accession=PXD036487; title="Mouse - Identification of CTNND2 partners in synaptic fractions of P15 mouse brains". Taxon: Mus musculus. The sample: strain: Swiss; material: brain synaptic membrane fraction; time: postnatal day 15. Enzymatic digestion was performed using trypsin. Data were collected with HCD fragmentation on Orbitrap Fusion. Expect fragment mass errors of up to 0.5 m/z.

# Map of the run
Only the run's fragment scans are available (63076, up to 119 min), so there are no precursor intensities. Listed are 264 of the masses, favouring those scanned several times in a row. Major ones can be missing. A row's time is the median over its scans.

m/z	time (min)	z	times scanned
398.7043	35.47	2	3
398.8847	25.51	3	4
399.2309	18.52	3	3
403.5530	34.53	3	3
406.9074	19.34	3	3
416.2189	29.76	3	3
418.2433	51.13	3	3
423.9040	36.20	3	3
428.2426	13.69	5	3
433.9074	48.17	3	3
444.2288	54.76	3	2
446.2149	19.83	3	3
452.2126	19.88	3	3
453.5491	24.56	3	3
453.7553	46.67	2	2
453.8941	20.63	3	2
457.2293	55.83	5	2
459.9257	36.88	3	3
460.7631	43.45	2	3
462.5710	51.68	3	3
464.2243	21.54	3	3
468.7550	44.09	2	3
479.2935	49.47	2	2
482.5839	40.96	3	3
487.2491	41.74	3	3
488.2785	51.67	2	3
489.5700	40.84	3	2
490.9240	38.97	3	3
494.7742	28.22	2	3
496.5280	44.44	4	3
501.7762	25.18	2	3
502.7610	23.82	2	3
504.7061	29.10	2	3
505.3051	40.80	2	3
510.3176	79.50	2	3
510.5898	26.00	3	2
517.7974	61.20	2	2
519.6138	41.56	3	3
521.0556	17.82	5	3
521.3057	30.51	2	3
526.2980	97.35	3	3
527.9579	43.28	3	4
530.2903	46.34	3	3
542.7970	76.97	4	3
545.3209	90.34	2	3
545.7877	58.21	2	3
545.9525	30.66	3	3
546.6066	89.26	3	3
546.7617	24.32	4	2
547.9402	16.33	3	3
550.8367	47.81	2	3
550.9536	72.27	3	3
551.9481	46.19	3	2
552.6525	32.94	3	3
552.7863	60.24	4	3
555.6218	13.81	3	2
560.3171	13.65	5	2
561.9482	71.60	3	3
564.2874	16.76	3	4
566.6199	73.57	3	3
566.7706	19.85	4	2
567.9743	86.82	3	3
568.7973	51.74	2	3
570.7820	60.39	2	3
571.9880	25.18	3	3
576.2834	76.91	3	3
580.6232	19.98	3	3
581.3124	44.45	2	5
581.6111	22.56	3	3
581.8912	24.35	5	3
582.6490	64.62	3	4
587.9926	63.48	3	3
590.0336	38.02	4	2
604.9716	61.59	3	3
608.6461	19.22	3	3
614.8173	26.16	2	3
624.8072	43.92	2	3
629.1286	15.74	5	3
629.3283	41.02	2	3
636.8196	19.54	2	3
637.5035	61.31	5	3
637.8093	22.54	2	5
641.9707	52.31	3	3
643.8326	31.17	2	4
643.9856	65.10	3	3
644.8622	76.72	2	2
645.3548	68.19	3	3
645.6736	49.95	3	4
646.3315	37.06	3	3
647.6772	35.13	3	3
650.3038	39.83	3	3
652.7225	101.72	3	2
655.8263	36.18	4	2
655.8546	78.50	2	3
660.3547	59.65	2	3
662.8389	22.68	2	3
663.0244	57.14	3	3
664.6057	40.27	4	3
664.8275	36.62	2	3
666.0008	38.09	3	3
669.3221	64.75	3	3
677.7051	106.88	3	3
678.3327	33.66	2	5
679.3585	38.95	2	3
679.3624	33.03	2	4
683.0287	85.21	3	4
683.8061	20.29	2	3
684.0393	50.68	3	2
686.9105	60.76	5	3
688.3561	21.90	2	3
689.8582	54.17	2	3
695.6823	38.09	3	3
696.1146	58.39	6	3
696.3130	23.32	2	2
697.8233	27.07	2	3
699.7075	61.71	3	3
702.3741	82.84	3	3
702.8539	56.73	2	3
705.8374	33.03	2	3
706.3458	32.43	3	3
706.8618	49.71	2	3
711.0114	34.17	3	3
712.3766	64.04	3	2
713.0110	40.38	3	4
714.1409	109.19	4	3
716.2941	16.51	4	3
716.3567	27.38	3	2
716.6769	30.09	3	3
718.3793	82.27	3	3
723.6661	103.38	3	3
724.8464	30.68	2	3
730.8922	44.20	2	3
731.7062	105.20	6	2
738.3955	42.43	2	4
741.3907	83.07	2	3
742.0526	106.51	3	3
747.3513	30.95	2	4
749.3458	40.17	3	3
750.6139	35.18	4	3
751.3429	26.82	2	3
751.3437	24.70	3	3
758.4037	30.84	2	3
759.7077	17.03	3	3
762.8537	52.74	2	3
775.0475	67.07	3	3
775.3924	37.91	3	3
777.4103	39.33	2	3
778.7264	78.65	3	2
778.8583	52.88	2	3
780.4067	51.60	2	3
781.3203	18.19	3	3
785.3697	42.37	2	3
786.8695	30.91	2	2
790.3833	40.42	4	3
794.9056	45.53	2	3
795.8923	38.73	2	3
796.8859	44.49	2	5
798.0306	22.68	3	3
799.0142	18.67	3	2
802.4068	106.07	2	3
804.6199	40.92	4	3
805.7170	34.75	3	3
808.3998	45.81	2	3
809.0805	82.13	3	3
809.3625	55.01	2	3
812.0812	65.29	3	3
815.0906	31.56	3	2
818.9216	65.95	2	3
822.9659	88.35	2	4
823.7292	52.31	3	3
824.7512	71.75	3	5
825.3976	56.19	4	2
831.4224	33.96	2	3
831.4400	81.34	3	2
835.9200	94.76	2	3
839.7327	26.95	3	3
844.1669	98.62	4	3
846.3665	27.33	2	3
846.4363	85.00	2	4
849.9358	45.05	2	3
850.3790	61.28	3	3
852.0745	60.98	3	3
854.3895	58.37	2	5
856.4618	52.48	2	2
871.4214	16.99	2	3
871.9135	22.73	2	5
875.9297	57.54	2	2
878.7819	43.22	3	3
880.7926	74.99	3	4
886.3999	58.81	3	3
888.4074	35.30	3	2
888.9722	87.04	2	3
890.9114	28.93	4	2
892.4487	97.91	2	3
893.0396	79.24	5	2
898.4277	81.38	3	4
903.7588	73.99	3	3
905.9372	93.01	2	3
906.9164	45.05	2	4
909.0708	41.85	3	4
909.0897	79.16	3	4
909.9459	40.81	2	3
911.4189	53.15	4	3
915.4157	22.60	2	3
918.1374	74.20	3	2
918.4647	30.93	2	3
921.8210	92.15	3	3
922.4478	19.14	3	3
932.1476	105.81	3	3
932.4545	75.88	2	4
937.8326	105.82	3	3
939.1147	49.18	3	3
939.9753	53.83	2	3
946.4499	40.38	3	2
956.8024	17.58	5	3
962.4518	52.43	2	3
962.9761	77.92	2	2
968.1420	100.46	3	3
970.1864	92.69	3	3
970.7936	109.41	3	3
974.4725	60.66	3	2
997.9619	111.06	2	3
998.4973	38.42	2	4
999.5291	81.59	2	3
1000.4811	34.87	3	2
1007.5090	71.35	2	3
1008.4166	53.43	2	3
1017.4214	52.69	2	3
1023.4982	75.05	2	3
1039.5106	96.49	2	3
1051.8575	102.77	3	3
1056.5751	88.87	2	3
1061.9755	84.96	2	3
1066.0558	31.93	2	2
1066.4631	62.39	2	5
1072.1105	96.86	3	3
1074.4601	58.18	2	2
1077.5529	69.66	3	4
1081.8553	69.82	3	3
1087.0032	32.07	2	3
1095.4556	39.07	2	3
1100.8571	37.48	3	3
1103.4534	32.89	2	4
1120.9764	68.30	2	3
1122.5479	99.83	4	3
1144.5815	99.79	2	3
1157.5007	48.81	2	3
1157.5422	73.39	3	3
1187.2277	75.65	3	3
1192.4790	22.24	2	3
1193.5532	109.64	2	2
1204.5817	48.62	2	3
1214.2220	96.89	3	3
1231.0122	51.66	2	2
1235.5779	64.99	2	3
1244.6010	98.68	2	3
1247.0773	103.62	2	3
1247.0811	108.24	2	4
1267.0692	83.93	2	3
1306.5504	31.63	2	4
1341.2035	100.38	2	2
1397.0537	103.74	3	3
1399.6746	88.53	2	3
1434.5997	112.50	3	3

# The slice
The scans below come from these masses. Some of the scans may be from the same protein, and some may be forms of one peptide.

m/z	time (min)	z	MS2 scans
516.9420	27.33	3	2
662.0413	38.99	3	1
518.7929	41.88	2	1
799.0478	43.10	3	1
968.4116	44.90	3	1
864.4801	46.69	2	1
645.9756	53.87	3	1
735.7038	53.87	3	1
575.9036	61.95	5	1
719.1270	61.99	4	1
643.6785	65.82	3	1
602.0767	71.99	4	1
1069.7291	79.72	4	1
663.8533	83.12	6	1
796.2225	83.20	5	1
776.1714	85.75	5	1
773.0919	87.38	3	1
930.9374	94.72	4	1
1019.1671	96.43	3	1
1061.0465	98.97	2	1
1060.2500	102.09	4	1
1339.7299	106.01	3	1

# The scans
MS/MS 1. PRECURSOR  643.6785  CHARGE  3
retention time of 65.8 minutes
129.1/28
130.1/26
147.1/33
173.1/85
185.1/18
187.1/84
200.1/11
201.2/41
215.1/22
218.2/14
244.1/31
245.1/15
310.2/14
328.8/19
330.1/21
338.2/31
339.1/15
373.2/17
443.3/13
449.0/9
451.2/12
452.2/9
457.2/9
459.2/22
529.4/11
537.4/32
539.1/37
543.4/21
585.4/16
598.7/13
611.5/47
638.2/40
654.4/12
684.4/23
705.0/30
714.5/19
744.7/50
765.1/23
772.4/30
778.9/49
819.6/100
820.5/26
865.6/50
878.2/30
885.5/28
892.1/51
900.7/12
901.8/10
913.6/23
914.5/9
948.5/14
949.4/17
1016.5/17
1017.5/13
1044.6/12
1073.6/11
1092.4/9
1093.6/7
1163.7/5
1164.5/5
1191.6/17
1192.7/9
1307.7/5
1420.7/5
Peptide call: SIRDLVTQMINREPEK
P(correct): 0.99
Protein: Phosphoinositide 3-kinase regulatory subunit 4 (Pik3r4, Q8VD65)
What each peak is: 173.1 = a2; 187.1 = y3++; 892.1 = b15++; 778.9 = b13++; 201.2 = b2; 147.1 = y1; 772.4 = y6; 885.5 = y7; 129.1 = y1-H2O; 913.6 = b8; 684.4 = b6; 714.5 = b12++; 1016.5 = y8; 373.2 = y3; 585.4 = b5; 1017.5 = y8 M+1; 1044.6 = b9; 457.2 = b8++; 449.0 = y11+++ or b8-NH3++; 914.5 = b8 M+1

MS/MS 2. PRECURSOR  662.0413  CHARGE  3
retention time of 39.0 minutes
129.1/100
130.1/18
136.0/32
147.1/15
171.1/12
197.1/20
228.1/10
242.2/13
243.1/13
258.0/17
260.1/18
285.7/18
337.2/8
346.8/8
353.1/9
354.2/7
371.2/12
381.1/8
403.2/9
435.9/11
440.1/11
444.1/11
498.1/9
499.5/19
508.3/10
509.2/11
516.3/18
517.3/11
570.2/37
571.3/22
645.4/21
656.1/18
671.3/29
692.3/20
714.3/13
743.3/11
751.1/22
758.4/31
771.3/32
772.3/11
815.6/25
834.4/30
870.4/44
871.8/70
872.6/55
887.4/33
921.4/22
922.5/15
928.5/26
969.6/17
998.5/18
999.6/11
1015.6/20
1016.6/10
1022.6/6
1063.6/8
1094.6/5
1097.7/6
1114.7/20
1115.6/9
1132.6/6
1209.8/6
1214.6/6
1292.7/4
Peptide call: KIIEGTEVVQEIQNKQK
P(correct): 0.99
Protein: Phosphoinositide 3-kinase regulatory subunit 4 (Pik3r4, Q8VD65)
What each peak is: 129.1 = y1-H2O; 871.8 = y15++; 870.4 = b8; 887.4 = y7; 771.3 = b7; 758.4 = y6; 928.5 = y16++; 815.6 = y14++; 751.1 = y13++; 645.4 = y5; 1015.6 = y8; 1114.7 = y9; 998.5 = y8-NH3; 656.1 = parent-H2O+++; 969.6 = b9; 147.1 = y1; 243.1 = b4++; 242.2 = b2; 772.3 = b7 M+1; 517.3 = y4; 435.9 = b8++; 999.6 = y8-NH3 M+1; 508.3 = y8++; 1016.6 = y8 M+1; 1115.6 = y9 M+1; 403.2 = y3; 337.2 = b3-H2O; 1097.7 = b10

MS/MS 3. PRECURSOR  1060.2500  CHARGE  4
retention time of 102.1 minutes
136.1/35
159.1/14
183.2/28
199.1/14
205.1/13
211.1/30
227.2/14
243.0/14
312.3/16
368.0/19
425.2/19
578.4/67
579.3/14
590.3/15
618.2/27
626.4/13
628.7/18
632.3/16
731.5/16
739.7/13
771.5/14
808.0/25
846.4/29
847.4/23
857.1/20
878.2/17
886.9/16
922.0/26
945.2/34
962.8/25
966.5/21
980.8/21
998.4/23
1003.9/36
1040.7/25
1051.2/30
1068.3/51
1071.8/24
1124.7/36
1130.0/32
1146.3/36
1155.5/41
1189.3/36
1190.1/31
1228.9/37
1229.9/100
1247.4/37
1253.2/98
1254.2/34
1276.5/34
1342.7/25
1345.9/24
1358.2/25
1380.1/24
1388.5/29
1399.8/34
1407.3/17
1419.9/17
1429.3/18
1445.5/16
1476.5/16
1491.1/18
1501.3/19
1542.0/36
Peptide call: TCYIAPERFVDGGMFATELEYMRDPSTPLVDLNSNQR via the M+2 peak
P(correct): 0.90
Protein: Phosphoinositide 3-kinase regulatory subunit 4 (Pik3r4, Q8VD65)
What each peak is: 578.4 = y10++; 1068.3 = y18++; 1155.5 = y10; 1228.9 = y32+++; 1189.3 = y20++; 1124.7 = y19++; 136.1 = imm. Y; 945.2 = y8; 846.4 = y7; 618.2 = y5; 922.0 = y16++; 368.0 = b3; 628.7 = y11++; 1491.1 = b26++; 731.5 = y6; 205.1 = b2

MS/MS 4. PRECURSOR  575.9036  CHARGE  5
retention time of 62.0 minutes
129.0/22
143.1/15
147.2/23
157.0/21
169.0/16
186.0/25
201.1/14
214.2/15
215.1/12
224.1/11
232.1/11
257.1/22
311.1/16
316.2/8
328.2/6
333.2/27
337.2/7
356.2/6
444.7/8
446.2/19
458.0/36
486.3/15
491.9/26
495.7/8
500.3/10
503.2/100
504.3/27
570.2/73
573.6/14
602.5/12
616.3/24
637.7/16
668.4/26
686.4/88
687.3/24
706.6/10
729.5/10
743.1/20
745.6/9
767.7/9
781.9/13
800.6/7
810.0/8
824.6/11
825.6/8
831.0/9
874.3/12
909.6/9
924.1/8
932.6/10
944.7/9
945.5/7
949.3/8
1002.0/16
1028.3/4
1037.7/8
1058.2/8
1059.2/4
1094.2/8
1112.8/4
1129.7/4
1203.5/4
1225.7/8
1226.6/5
Peptide call: ANAVDQSHLHDSSQKGVIDLAALGITGR via the M+2 peak
P(correct): 0.98
Protein: Phosphoinositide 3-kinase regulatory subunit 4 (Pik3r4, Q8VD65)
What each peak is: 503.2 = y5; 686.4 = b7; 333.2 = y3; 504.3 = y5 M+1; 186.0 = b2; 616.3 = y6; 257.1 = b3; 446.2 = y4; 169.0 = b2-NH3; 1002.0 = b19++; 214.2 = y2-H2O; 232.1 = y2; 944.7 = b18++; 810.0 = b15++; 316.2 = y3-NH3; 1094.2 = b21++; 356.2 = b4; 328.2 = a4

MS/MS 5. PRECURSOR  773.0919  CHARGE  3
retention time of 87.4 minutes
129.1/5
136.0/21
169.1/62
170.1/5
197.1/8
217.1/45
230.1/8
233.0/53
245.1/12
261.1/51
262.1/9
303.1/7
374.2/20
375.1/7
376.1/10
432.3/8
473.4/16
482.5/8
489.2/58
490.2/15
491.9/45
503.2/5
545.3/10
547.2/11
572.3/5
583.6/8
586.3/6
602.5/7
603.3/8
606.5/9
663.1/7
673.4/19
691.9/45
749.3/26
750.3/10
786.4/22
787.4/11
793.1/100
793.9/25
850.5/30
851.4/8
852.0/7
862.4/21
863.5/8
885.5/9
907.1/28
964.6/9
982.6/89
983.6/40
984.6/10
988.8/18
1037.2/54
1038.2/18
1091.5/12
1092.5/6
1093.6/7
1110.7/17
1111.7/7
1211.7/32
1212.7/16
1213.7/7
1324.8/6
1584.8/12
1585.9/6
Peptide call: LMPYLDPYITQPVIQIERK
P(correct): 0.99
Protein: Phosphoinositide 3-kinase regulatory subunit 4 (Pik3r4, Q8VD65)
What each peak is: 793.1 = y13++; 982.6 = y8; 1037.2 = y17++; 217.1 = a2; 491.9 = y8++; 691.9 = y17+++; 983.6 = y8 M+1; 1211.7 = y10; 850.5 = y14++; 907.1 = y15++; 786.4 = y6; 136.0 = imm. Y; 673.4 = y5; 988.8 = y16++; 1110.7 = y9; 1212.7 = y10 M+1; 245.1 = b2; 1584.8 = y13; 787.4 = y6 M+1; 545.3 = y4; 964.6 = y8-H2O; 606.5 = y10++; 885.5 = y7; 432.3 = y3; 663.1 = y11++; 303.1 = y2; 1111.7 = y9 M+1; 1585.9 = y13 M+1; 1324.8 = y11; 129.1 = y1-H2O

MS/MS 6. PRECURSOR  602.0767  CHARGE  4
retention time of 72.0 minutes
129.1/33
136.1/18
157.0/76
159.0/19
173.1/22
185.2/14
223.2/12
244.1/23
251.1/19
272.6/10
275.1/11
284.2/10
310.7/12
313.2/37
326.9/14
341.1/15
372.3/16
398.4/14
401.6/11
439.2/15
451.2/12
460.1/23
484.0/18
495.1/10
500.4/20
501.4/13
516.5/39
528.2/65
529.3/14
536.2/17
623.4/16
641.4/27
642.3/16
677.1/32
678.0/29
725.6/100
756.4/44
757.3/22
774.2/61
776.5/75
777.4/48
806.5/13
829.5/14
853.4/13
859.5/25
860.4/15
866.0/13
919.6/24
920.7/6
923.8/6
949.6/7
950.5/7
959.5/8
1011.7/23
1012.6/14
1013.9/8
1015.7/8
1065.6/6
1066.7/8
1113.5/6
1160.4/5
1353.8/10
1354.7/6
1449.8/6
Peptide call: RNGSLLDCPPPEDPTIAQLLKK
P(correct): 0.99
Protein: Phosphoinositide 3-kinase regulatory subunit 4 (Pik3r4, Q8VD65)
What each peak is: 725.6 = y13++; 528.2 = b5; 774.2 = y14++; 756.4 = b7; 516.5 = y14+++; 129.1 = y1-H2O or a1; 677.1 = y12++; 641.4 = b6; 859.5 = b8; 1011.7 = y9; 757.3 = b7 M+1; 136.1 = b2++; 484.0 = y13+++; 623.4 = b6-H2O; 860.4 = b8 M+1; 529.3 = b5 M+1; 1012.6 = y9 M+1; 853.4 = b16++; 501.4 = y4; 275.1 = y2; 1449.8 = y13

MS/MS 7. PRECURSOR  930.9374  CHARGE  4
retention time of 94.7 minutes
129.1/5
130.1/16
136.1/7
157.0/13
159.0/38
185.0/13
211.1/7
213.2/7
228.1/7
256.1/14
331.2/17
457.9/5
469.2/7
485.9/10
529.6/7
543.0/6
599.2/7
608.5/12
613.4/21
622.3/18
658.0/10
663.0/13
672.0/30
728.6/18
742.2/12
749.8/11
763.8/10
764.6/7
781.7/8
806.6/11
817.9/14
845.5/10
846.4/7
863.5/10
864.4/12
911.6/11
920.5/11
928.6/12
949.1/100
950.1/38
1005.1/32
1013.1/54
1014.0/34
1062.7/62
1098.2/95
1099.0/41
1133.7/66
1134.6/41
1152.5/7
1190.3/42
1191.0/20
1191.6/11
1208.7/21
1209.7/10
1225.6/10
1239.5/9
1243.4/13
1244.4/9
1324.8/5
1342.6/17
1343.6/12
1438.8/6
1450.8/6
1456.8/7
Peptide call: LSMHPLYQSWVIAAVQGNNEVSMWDMETGDRR
P(correct): 0.99
Protein: Phosphoinositide 3-kinase regulatory subunit 4 (Pik3r4, Q8VD65)
What each peak is: 949.1 = y16++; 1098.2 = y19++; 1133.7 = y20++; 1062.7 = y18++; 1013.1 = y17++; 1190.3 = y21++; 159.0 = imm. W; 672.0 = b11++; 622.3 = b10++; 728.6 = b12++; 1342.6 = b11; 331.2 = y2; 1243.4 = b10; 1343.6 = b11 M+1; 742.2 = y12++; 864.4 = y7; 806.6 = y13++; 920.5 = y15++; 485.9 = b8++; 763.8 = b13++; 863.5 = y14++; 1225.6 = b10-H2O; 1239.5 = y22++; 1244.4 = b10 M+1; 469.2 = b4; 136.1 = imm. Y; 529.6 = b9++; 1438.8 = b12-NH3

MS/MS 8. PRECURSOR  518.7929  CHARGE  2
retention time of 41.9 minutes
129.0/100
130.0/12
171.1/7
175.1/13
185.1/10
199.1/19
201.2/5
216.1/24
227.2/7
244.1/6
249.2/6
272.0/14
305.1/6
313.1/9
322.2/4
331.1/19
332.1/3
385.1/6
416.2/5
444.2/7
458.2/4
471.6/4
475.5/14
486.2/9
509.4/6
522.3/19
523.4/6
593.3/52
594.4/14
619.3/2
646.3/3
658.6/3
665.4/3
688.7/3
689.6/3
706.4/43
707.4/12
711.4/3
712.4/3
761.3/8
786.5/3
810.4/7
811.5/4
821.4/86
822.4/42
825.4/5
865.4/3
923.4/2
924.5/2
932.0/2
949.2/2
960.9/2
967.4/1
Peptide call: SKDIASLFR
P(correct): 0.99
Protein: Phosphoinositide 3-kinase regulatory subunit 4 (Pik3r4, Q8VD65)
What each peak is: 821.4 = y7; 593.3 = y5; 706.4 = y6; 822.4 = y7 M+1; 216.1 = b2; 331.1 = b3; 522.3 = y4; 199.1 = b2-NH3; 594.4 = y5 M+1; 475.5 = y8++; 175.1 = y1; 707.4 = y6 M+1; 313.1 = b3-H2O; 444.2 = b4; 305.1 = y2-NH3; 523.4 = y4 M+1; 416.2 = a4; 322.2 = y2

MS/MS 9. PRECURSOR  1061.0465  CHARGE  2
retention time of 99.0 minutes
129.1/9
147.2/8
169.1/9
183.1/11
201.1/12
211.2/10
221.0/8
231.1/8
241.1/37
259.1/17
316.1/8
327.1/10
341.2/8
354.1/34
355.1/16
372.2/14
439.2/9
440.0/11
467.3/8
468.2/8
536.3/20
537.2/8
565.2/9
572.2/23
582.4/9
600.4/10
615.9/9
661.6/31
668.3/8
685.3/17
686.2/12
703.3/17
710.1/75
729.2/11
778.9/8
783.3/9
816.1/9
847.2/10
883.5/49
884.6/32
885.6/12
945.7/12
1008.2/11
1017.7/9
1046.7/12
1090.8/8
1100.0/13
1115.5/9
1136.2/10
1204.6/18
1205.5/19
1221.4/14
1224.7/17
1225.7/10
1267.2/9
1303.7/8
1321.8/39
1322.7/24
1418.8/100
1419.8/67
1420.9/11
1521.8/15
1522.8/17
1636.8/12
Peptide call: NGSLLDCPPPEDPTIAQLLK
P(correct): 0.99
Protein: Phosphoinositide 3-kinase regulatory subunit 4 (Pik3r4, Q8VD65)
What each peak is: 1418.8 = y13; 710.1 = y13++; 1419.8 = y13 M+1; 883.5 = y8; 1321.8 = y12; 241.1 = b3-H2O; 354.1 = b4-H2O; 884.6 = y8 M+1; 661.6 = y12++; 1322.7 = y12 M+1; 572.2 = y5 or a6; 703.3 = b7; 1224.7 = y11; 685.3 = b7-H2O; 1522.8 = y14 M+1; 259.1 = b3; 1521.8 = y14; 372.2 = b4; 1221.4 = b12-NH3; 1636.8 = y15; 600.4 = b6; 1225.7 = y11 M+1; 783.3 = b8-NH3; 582.4 = b6-H2O; 129.1 = y1-H2O; 147.2 = y1; 231.1 = a3; 467.3 = b5-H2O; 1303.7 = y12-H2O

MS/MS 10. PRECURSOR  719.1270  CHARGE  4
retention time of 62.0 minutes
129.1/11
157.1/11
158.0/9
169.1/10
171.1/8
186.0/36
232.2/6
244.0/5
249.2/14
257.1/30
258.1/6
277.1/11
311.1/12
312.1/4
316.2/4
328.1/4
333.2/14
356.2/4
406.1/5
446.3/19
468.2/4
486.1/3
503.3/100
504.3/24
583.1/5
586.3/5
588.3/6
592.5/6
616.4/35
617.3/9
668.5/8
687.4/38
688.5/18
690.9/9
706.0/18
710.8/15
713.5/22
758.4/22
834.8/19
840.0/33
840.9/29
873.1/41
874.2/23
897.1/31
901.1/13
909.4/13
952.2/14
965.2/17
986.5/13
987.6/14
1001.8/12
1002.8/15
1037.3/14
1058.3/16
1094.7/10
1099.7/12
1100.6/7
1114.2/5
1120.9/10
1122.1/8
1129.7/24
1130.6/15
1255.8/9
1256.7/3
Peptide call: ANAVDQSHLHDSSQKGVIDLAALGITGR
P(correct): 0.99
Protein: Phosphoinositide 3-kinase regulatory subunit 4 (Pik3r4, Q8VD65)
What each peak is: 503.3 = y5; 873.1 = y25+++; 687.4 = y7; 186.0 = b2; 616.4 = y6; 840.0 = y24+++; 897.1 = y26+++; 257.1 = b3; 1129.7 = b22++; 504.3 = y5 M+1; 758.4 = y8; 446.3 = y4; 688.5 = y7 M+1; 706.0 = b20+++; 333.2 = y3; 901.1 = y18++; 986.5 = y10; 1099.7 = y11; 157.1 = y1-H2O; 129.1 = b3++; 1094.7 = y21++; 169.1 = b2-NH3; 1255.8 = y13; 617.3 = y6 M+1; 668.5 = b19+++; 1100.6 = y11 M+1; 232.2 = y2; 356.2 = b4; 316.2 = y3-NH3; 328.1 = a4; 1256.7 = y13 M+1

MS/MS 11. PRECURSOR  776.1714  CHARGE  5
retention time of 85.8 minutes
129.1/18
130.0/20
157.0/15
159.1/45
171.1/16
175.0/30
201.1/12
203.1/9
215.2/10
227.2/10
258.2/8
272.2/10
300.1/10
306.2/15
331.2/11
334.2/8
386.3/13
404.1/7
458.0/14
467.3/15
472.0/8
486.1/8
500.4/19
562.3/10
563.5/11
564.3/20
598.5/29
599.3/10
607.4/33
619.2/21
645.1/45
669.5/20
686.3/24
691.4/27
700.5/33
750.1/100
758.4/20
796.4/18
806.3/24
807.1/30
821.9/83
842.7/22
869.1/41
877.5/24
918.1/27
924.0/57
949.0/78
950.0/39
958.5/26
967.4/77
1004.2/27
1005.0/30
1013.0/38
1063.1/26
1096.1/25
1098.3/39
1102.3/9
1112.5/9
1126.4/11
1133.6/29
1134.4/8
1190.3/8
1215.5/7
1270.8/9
Against scan 7, this peptide measures about 156.10 Da heavier. The peaks in common include scan 7's y2, y16++, y17++, y19++ and y21++. Moved by the same mass, divided by the ion's charge: scan 7's b10++ to 700.5 (b11++ here), b11++ to 750.1 (b12++ here).
Peptide call: RLSMHPLYQSWVIAAVQGNNEVSMWDMETGDRR
P(correct): 0.90
Protein: Phosphoinositide 3-kinase regulatory subunit 4 (Pik3r4, Q8VD65)
What each peak is: 750.1 = b12++; 949.0 = y16++; 159.1 = imm. W; 1098.3 = y19++; 1013.0 = y17++; 607.4 = b10++ or b5-H2O; 700.5 = b11++; 175.0 = y1; 1133.6 = y20++ or b20++; 918.1 = b16-H2O++ or y24+++; 806.3 = b13++ or y13++; 877.5 = b15++; 129.1 = a1; 331.2 = y2; 1126.4 = b9; 1190.3 = y21++; 486.1 = y4-NH3

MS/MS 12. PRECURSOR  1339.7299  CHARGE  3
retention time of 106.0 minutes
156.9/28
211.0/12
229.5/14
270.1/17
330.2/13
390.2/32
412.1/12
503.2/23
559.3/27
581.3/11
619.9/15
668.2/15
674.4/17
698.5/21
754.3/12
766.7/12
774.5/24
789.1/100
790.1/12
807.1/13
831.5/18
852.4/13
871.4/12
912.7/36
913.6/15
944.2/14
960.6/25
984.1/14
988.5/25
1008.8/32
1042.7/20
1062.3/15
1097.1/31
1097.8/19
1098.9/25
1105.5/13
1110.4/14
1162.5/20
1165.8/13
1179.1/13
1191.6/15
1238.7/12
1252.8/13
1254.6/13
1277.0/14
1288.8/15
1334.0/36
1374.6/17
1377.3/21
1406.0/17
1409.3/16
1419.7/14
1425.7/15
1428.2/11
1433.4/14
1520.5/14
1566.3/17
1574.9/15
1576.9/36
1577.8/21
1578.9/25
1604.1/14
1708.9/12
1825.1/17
Peptide call: VLALVQEVPRNDVNIYPEYILPGIAHLAQDDATIVR via the M+2 peak
P(correct): 0.80
Protein: Phosphoinositide 3-kinase regulatory subunit 4 (Pik3r4, Q8VD65), if the peptide is right
What each peak is: 789.1 = y15++ or y7; 1576.9 = y15; 912.7 = b16++; 559.3 = y5; 988.5 = y9; 774.5 = b14++; 1577.8 = y15 M+1; 674.4 = y6; 1191.6 = a11; 619.9 = y11++; 668.2 = b12++; 1105.5 = b10; 852.4 = b8; 1238.7 = y11

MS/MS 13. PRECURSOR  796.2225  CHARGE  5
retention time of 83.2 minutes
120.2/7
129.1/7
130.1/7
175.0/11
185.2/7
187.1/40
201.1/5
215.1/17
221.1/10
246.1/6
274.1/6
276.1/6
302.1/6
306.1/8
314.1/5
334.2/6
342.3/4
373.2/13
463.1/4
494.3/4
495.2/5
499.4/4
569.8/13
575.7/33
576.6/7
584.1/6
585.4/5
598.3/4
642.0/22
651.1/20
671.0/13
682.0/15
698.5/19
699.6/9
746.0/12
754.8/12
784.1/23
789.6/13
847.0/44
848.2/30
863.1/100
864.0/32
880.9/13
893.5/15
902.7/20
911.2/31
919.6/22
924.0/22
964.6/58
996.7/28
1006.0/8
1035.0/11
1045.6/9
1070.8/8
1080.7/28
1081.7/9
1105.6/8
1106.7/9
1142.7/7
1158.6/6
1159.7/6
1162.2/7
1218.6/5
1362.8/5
Peptide call: RGPESLPVGHHDIITDIATFQTTQGFIVTASRDGIVK
P(correct): 0.99
Protein: Phosphoinositide 3-kinase regulatory subunit 4 (Pik3r4, Q8VD65)
What each peak is: 863.1 = b16++; 847.0 = y16++; 911.2 = y17++; 996.7 = b19-H2O++; 919.6 = b17++; 642.0 = b12++; 698.5 = b13++; 893.5 = b9; 682.0 = y13++; 671.0 = b19+++; 754.8 = b14++; 1035.0 = y19++; 221.1 = b4++; 1045.6 = y10; 1070.8 = y20++; 120.2 = imm. F; 246.1 = y2; 1158.6 = y11; 1362.8 = y13; 342.3 = y3-NH3

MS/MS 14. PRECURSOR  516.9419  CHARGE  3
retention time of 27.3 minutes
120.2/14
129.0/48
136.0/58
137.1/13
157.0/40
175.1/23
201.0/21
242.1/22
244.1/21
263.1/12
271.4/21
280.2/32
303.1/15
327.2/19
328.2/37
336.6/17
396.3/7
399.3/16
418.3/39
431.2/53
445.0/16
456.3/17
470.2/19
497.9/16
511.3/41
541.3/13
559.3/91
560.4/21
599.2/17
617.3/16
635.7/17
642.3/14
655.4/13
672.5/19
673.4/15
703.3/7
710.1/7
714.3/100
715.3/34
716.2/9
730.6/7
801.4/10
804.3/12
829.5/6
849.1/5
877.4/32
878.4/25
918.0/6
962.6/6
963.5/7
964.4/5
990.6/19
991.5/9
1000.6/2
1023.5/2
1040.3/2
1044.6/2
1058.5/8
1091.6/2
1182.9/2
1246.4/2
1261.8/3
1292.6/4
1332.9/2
Peptide call: RLEAEDYLKQQR
P(correct): 0.99
Protein: Phosphoinositide 3-kinase regulatory subunit 4 (Pik3r4, Q8VD65)
What each peak is: 714.3 = b6; 559.3 = y4; 136.0 = imm. Y; 431.2 = y3; 129.0 = a1; 511.3 = parent-H2O+++; 157.0 = y1-H2O; 418.3 = y6++; 715.3 = b6 M+1; 877.4 = b7; 280.2 = y4++; 175.1 = y1; 242.1 = a2; 560.4 = y4 M+1; 672.5 = y5; 470.2 = b4; 990.6 = b8; 599.2 = b5; 336.6 = y5++; 399.3 = b3; 303.1 = y2; 655.4 = y5-NH3; 541.3 = y4-H2O; 991.5 = b8 M+1

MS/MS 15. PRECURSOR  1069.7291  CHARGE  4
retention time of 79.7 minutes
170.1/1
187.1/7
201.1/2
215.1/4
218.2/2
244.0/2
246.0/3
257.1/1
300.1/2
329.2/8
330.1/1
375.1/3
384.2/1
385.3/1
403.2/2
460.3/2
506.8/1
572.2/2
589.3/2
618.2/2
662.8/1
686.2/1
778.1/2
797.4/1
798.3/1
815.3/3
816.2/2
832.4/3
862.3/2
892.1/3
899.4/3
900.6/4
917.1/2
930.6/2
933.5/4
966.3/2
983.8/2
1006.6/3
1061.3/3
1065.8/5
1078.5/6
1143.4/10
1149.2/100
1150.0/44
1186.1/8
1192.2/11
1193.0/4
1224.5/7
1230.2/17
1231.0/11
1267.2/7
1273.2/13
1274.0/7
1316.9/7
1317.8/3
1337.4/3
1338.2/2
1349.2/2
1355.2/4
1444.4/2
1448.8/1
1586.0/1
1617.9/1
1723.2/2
Peptide call: TLNMENEPDSEEVDEATRPNGDYDTELQALHEMVQQK
P(correct): 0.99
Protein: a variant or close relative of Phosphoinositide 3-kinase regulatory subunit 4 (Pik3r4, Q8VD65)
What each peak is: 1149.2 = y30+++; 1230.2 = y32+++; 1192.2 = y31+++; 329.2 = b3; 1186.1 = y31-H2O+++ or y20++; 187.1 = a2; 1316.9 = y34+++; 1078.5 = y28+++; 215.1 = b2; 1337.4 = y23++; 899.4 = y7; 892.1 = y23+++; 832.4 = b7; 815.3 = b7-NH3; 778.1 = y13++; 1444.4 = y25++; 589.3 = b5; 816.2 = b7-NH3 M+1

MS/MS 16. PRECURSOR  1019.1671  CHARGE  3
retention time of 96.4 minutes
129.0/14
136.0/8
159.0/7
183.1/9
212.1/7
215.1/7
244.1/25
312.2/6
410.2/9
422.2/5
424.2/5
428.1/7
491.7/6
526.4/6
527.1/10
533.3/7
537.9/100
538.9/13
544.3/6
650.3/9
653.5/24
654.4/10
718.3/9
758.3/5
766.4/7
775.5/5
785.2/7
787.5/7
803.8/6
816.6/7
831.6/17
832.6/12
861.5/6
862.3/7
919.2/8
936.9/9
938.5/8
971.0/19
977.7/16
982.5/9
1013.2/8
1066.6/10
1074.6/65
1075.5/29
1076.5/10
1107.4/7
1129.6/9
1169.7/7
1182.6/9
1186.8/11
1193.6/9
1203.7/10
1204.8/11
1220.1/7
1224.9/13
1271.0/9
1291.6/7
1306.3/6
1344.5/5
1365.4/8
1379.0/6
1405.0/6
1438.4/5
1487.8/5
Peptide call: QDSNVNEEWKSMFGSLEPPNIPQALPK
P(correct): 0.90
Protein: Phosphoinositide 3-kinase regulatory subunit 4 (Pik3r4, Q8VD65)
What each peak is: 537.9 = y10++; 1074.6 = y10; 1075.5 = y10 M+1; 244.1 = y2 or b2; 653.5 = y6; 977.7 = y9 or y18++; 129.0 = y1-H2O; 1186.8 = y11-NH3; 654.4 = y6 M+1; 527.1 = b5-NH3; 1203.7 = y11; 410.2 = y4-H2O; 982.5 = b17-H2O++; 1013.2 = parent-H2O+++; 159.0 = imm. W; 766.4 = y7; 787.5 = b7; 526.4 = b5-H2O; 544.3 = b5

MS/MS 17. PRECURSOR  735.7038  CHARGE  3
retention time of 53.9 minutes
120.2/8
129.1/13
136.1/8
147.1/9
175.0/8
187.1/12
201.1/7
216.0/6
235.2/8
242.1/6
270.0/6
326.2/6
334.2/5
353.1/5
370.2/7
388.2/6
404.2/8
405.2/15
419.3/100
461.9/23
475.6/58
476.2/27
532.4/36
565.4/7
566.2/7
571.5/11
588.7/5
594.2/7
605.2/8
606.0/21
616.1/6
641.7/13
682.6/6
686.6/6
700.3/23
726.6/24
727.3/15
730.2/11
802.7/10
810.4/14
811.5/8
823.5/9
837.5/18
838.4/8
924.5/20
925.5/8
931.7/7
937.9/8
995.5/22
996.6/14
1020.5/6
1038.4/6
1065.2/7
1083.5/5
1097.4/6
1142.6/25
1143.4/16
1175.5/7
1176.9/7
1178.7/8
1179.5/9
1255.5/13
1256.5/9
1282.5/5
Peptide call: IRVSDEHLLFATCSNDGTVK
P(correct): 0.99
Protein: Phosphoinositide 3-kinase regulatory subunit 4 (Pik3r4, Q8VD65)
What each peak is: 419.3 = b7++; 475.6 = b8++; 532.4 = b9++; 1142.6 = y11; 700.3 = b6; 461.9 = b12+++; 995.5 = y10; 606.0 = b10++; 924.5 = y9; 837.5 = b7; 1143.4 = y11 M+1; 996.6 = y10 M+1; 641.7 = b11++; 129.1 = y1-H2O; 1255.5 = y12; 571.5 = b5; 1256.5 = y12 M+1; 147.1 = y1; 823.5 = y8; 925.5 = y9 M+1; 120.2 = imm. F; 838.4 = b7 M+1

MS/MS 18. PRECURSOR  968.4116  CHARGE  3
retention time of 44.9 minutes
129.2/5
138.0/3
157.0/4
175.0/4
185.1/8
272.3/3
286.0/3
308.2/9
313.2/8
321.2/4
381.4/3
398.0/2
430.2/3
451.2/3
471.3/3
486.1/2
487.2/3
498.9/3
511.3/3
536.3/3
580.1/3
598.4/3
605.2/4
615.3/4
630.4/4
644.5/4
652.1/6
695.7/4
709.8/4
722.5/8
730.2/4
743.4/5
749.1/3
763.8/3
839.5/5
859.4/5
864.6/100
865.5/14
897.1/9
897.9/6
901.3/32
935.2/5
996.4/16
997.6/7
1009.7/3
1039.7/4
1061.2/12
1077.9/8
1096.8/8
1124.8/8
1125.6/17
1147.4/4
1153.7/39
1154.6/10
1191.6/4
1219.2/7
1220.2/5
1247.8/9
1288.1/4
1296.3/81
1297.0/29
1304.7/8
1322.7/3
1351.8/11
Peptide call: LAQPGMGGAEAEDEEDAEEDEDAAAARR
P(correct): 0.99
Protein: Dapper homolog 3 (Dact3, Q0PHV7)
What each peak is: 864.6 = y25+++; 1296.3 = y25++; 1153.7 = y22++; 901.3 = b18++; 996.4 = y18++; 1061.2 = y19++; 1247.8 = y24++; 308.2 = y6++; 313.2 = b3; 1124.8 = y21++; 185.1 = b2; 1219.2 = y23++; 859.4 = y8; 743.4 = b15++; 615.3 = y6; 175.0 = y1; 709.8 = y13++; 430.2 = y8++

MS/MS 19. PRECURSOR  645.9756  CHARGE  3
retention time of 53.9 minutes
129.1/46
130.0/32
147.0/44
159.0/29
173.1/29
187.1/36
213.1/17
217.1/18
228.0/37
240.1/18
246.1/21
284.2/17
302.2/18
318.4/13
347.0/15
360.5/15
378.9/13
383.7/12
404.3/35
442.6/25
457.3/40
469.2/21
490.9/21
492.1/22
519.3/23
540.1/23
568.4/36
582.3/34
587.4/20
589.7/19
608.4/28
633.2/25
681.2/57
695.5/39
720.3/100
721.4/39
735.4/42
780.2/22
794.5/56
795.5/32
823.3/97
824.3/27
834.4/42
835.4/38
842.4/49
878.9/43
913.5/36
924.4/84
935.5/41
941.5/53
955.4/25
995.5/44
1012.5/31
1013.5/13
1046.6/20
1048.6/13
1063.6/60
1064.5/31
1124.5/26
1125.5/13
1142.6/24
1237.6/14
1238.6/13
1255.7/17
Against scan 17, this peptide measures about 269.18 Da lighter. The peaks in common include that scan's y1, y8, y9, y10, y11 and y12. Moved by the same mass: scan 17's b5 to 302.2 (b3 here).
Peptide call: VSDEHLLFATCSNDGTVK
P(correct): 0.99
Protein: Phosphoinositide 3-kinase regulatory subunit 4 (Pik3r4, Q8VD65)
What each peak is: 720.3 = y7; 823.3 = y8; 924.4 = y9; 681.2 = b6; 794.5 = b7; 941.5 = b8; 129.1 = y1-H2O; 147.0 = y1; 995.5 = y10; 721.4 = y7 M+1; 187.1 = b2; 404.3 = y4; 1012.5 = b9; 159.0 = a2; 824.3 = y8 M+1; 1124.5 = y11-H2O; 633.2 = y6; 1142.6 = y11; 519.3 = y5; 246.1 = y2; 302.2 = b3; 284.2 = b3-H2O; 1255.7 = y12; 1237.6 = y12-H2O; 1125.5 = y11-H2O M+1; 1238.6 = y12-H2O M+1; 1013.5 = b9 M+1

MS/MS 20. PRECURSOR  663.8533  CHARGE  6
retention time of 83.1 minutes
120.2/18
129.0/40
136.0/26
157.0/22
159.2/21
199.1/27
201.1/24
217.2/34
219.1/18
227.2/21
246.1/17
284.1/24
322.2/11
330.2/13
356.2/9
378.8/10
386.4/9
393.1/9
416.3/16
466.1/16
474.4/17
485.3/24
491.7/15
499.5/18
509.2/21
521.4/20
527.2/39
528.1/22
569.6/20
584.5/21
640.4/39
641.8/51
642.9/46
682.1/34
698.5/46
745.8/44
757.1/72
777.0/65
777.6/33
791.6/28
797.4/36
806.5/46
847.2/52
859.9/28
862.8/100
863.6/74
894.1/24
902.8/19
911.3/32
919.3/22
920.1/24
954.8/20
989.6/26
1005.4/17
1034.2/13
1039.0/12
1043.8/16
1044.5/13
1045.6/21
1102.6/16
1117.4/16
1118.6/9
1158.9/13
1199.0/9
Peptide call: RGPESLPVGHHDIITDIATFQTTQGFIVTASRDGIVK via the M+1 peak
P(correct): 0.95
Protein: Phosphoinositide 3-kinase regulatory subunit 4 (Pik3r4, Q8VD65)
What each peak is: 862.8 = b16++; 847.2 = y16++; 641.8 = b12++; 698.5 = b13++; 129.0 = a1 or y1-H2O; 640.4 = b6; 527.2 = b5; 682.1 = y13++; 911.3 = y17++; 1045.6 = y10; 509.2 = b5-H2O; 584.5 = b11++; 120.2 = imm. F; 246.1 = y2; 416.3 = y4; 1158.9 = y11

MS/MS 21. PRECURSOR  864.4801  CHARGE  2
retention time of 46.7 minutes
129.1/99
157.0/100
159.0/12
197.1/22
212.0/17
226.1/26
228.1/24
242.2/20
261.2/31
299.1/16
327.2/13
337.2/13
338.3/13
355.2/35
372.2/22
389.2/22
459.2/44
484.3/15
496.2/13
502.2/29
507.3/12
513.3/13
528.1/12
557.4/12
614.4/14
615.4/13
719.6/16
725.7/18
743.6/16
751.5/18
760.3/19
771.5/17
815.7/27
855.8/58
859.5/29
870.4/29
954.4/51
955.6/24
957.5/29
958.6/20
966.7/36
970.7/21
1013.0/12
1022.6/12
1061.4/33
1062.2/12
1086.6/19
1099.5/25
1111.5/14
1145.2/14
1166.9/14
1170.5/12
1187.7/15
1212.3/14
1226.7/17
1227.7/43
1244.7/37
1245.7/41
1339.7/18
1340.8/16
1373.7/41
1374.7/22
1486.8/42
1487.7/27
Relative to scan 2, this peptide measures about 256.16 Da lighter. Shared peaks include that scan's b2, b7 and b8. Moved by the same mass: scan 2's y4 to 261.2 (y2 here), y5 to 389.2 (y3 here), y6 to 502.2 (y4 here).
Peptide call: KIIEGTEVVQEIQNK
P(correct): 0.99
Protein: Phosphoinositide 3-kinase regulatory subunit 4 (Pik3r4, Q8VD65)
What each peak is: 129.1 = y1-H2O; 855.8 = parent-H2O++; 1486.8 = y13; 1373.7 = y12; 1244.7 = y11; 355.2 = b3; 261.2 = y2; 957.5 = y8; 870.4 = b8; 502.2 = y4; 1487.7 = y13 M+1; 389.2 = y3; 1374.7 = y12 M+1; 372.2 = y3-NH3; 958.6 = y8 M+1; 242.2 = b2; 1086.6 = y9; 1339.7 = b12; 1226.7 = b11; 771.5 = b7; 1340.8 = b12 M+1; 1187.7 = y10; 484.3 = b4; 337.2 = b3-H2O; 513.3 = a5; 327.2 = a3

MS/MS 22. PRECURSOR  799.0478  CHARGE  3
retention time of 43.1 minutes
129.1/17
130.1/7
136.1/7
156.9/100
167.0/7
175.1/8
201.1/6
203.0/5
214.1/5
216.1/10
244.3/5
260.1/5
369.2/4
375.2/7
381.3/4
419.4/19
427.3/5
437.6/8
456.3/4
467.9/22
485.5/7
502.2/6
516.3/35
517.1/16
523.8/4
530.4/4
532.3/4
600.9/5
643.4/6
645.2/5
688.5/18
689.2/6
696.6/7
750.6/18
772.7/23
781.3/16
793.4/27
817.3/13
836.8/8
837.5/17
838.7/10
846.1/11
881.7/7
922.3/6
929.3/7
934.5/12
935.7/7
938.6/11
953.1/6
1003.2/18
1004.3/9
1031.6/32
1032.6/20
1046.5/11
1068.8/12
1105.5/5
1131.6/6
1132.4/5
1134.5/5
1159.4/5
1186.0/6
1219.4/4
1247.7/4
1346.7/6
Peptide call: QMMENAEWESKPPPPGWRPK
P(correct): 0.99
Protein: Phosphoinositide 3-kinase regulatory subunit 4 (Pik3r4, Q8VD65)
What each peak is: 516.3 = y9++; 1031.6 = y9; 793.4 = parent-H2O+++; 772.7 = y13-H2O++; 467.9 = y8++; 1032.6 = y9 M+1; 419.4 = y7++; 1003.2 = y17++; 750.6 = b19+++ or y19-H2O+++; 688.5 = y12++; 837.5 = y7; 129.1 = y1-H2O; 781.3 = y13++; 817.3 = b7-NH3; 1068.8 = y18++; 934.5 = y8; 938.6 = y16++; 846.1 = y14++; 838.7 = y7 M+1; 881.7 = y15++; 935.7 = y8 M+1; 643.4 = y5; 502.2 = b4-H2O; 260.1 = b2; 244.3 = y2; 1219.4 = b10-NH3

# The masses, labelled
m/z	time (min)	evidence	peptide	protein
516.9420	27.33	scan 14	RLEAEDYLKQQR	Pik3r4
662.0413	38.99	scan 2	KIIEGTEVVQEIQNKQK	Pik3r4
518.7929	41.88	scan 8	SKDIASLFR	Pik3r4
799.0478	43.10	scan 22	QMMENAEWESKPPPPGWRPK	Pik3r4
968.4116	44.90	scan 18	LAQPGMGGAEAEDEEDAEEDEDAAAARR	Dact3
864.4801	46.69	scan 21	KIIEGTEVVQEIQNK	Pik3r4
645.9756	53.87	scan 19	VSDEHLLFATCSNDGTVK	Pik3r4
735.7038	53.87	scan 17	IRVSDEHLLFATCSNDGTVK	Pik3r4
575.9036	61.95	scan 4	ANAVDQSHLHDSSQKGVIDLAALGITGR via the M+2 peak	Pik3r4
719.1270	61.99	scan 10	ANAVDQSHLHDSSQKGVIDLAALGITGR	Pik3r4
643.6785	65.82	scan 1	SIRDLVTQMINREPEK	Pik3r4
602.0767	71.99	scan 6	RNGSLLDCPPPEDPTIAQLLKK	Pik3r4
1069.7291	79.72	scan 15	TLNMENEPDSEEVDEATRPNGDYDTELQALHEMVQQK	a variant or close relative of Pik3r4
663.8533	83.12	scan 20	RGPESLPVGHHDIITDIATFQTTQGFIVTASRDGIVK via the M+1 peak	Pik3r4
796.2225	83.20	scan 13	RGPESLPVGHHDIITDIATFQTTQGFIVTASRDGIVK	Pik3r4
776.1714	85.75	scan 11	RLSMHPLYQSWVIAAVQGNNEVSMWDMETGDRR	Pik3r4
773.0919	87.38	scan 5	LMPYLDPYITQPVIQIERK	Pik3r4
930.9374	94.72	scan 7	LSMHPLYQSWVIAAVQGNNEVSMWDMETGDRR	Pik3r4
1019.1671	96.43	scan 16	QDSNVNEEWKSMFGSLEPPNIPQALPK	Pik3r4
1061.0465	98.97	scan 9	NGSLLDCPPPEDPTIAQLLK	Pik3r4
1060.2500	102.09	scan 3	TCYIAPERFVDGGMFATELEYMRDPSTPLVDLNSNQR via the M+2 peak	Pik3r4
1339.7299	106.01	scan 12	VLALVQEVPRNDVNIYPEYILPGIAHLAQDDATIVR via the M+2 peak (uncertain)	Pik3r4, if the peptide is right

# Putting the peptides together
- Scans 1, 2, 3, 4, 5, 6, 7, 8, 9, 10, 11, 13, 14, 15, 16, 17, 19, 20, 21 and 22: 18 peptides of Phosphoinositide 3-kinase regulatory subunit 4 (Pik3r4, Q8VD65) or of its close relatives. Scan 12 may belong here too.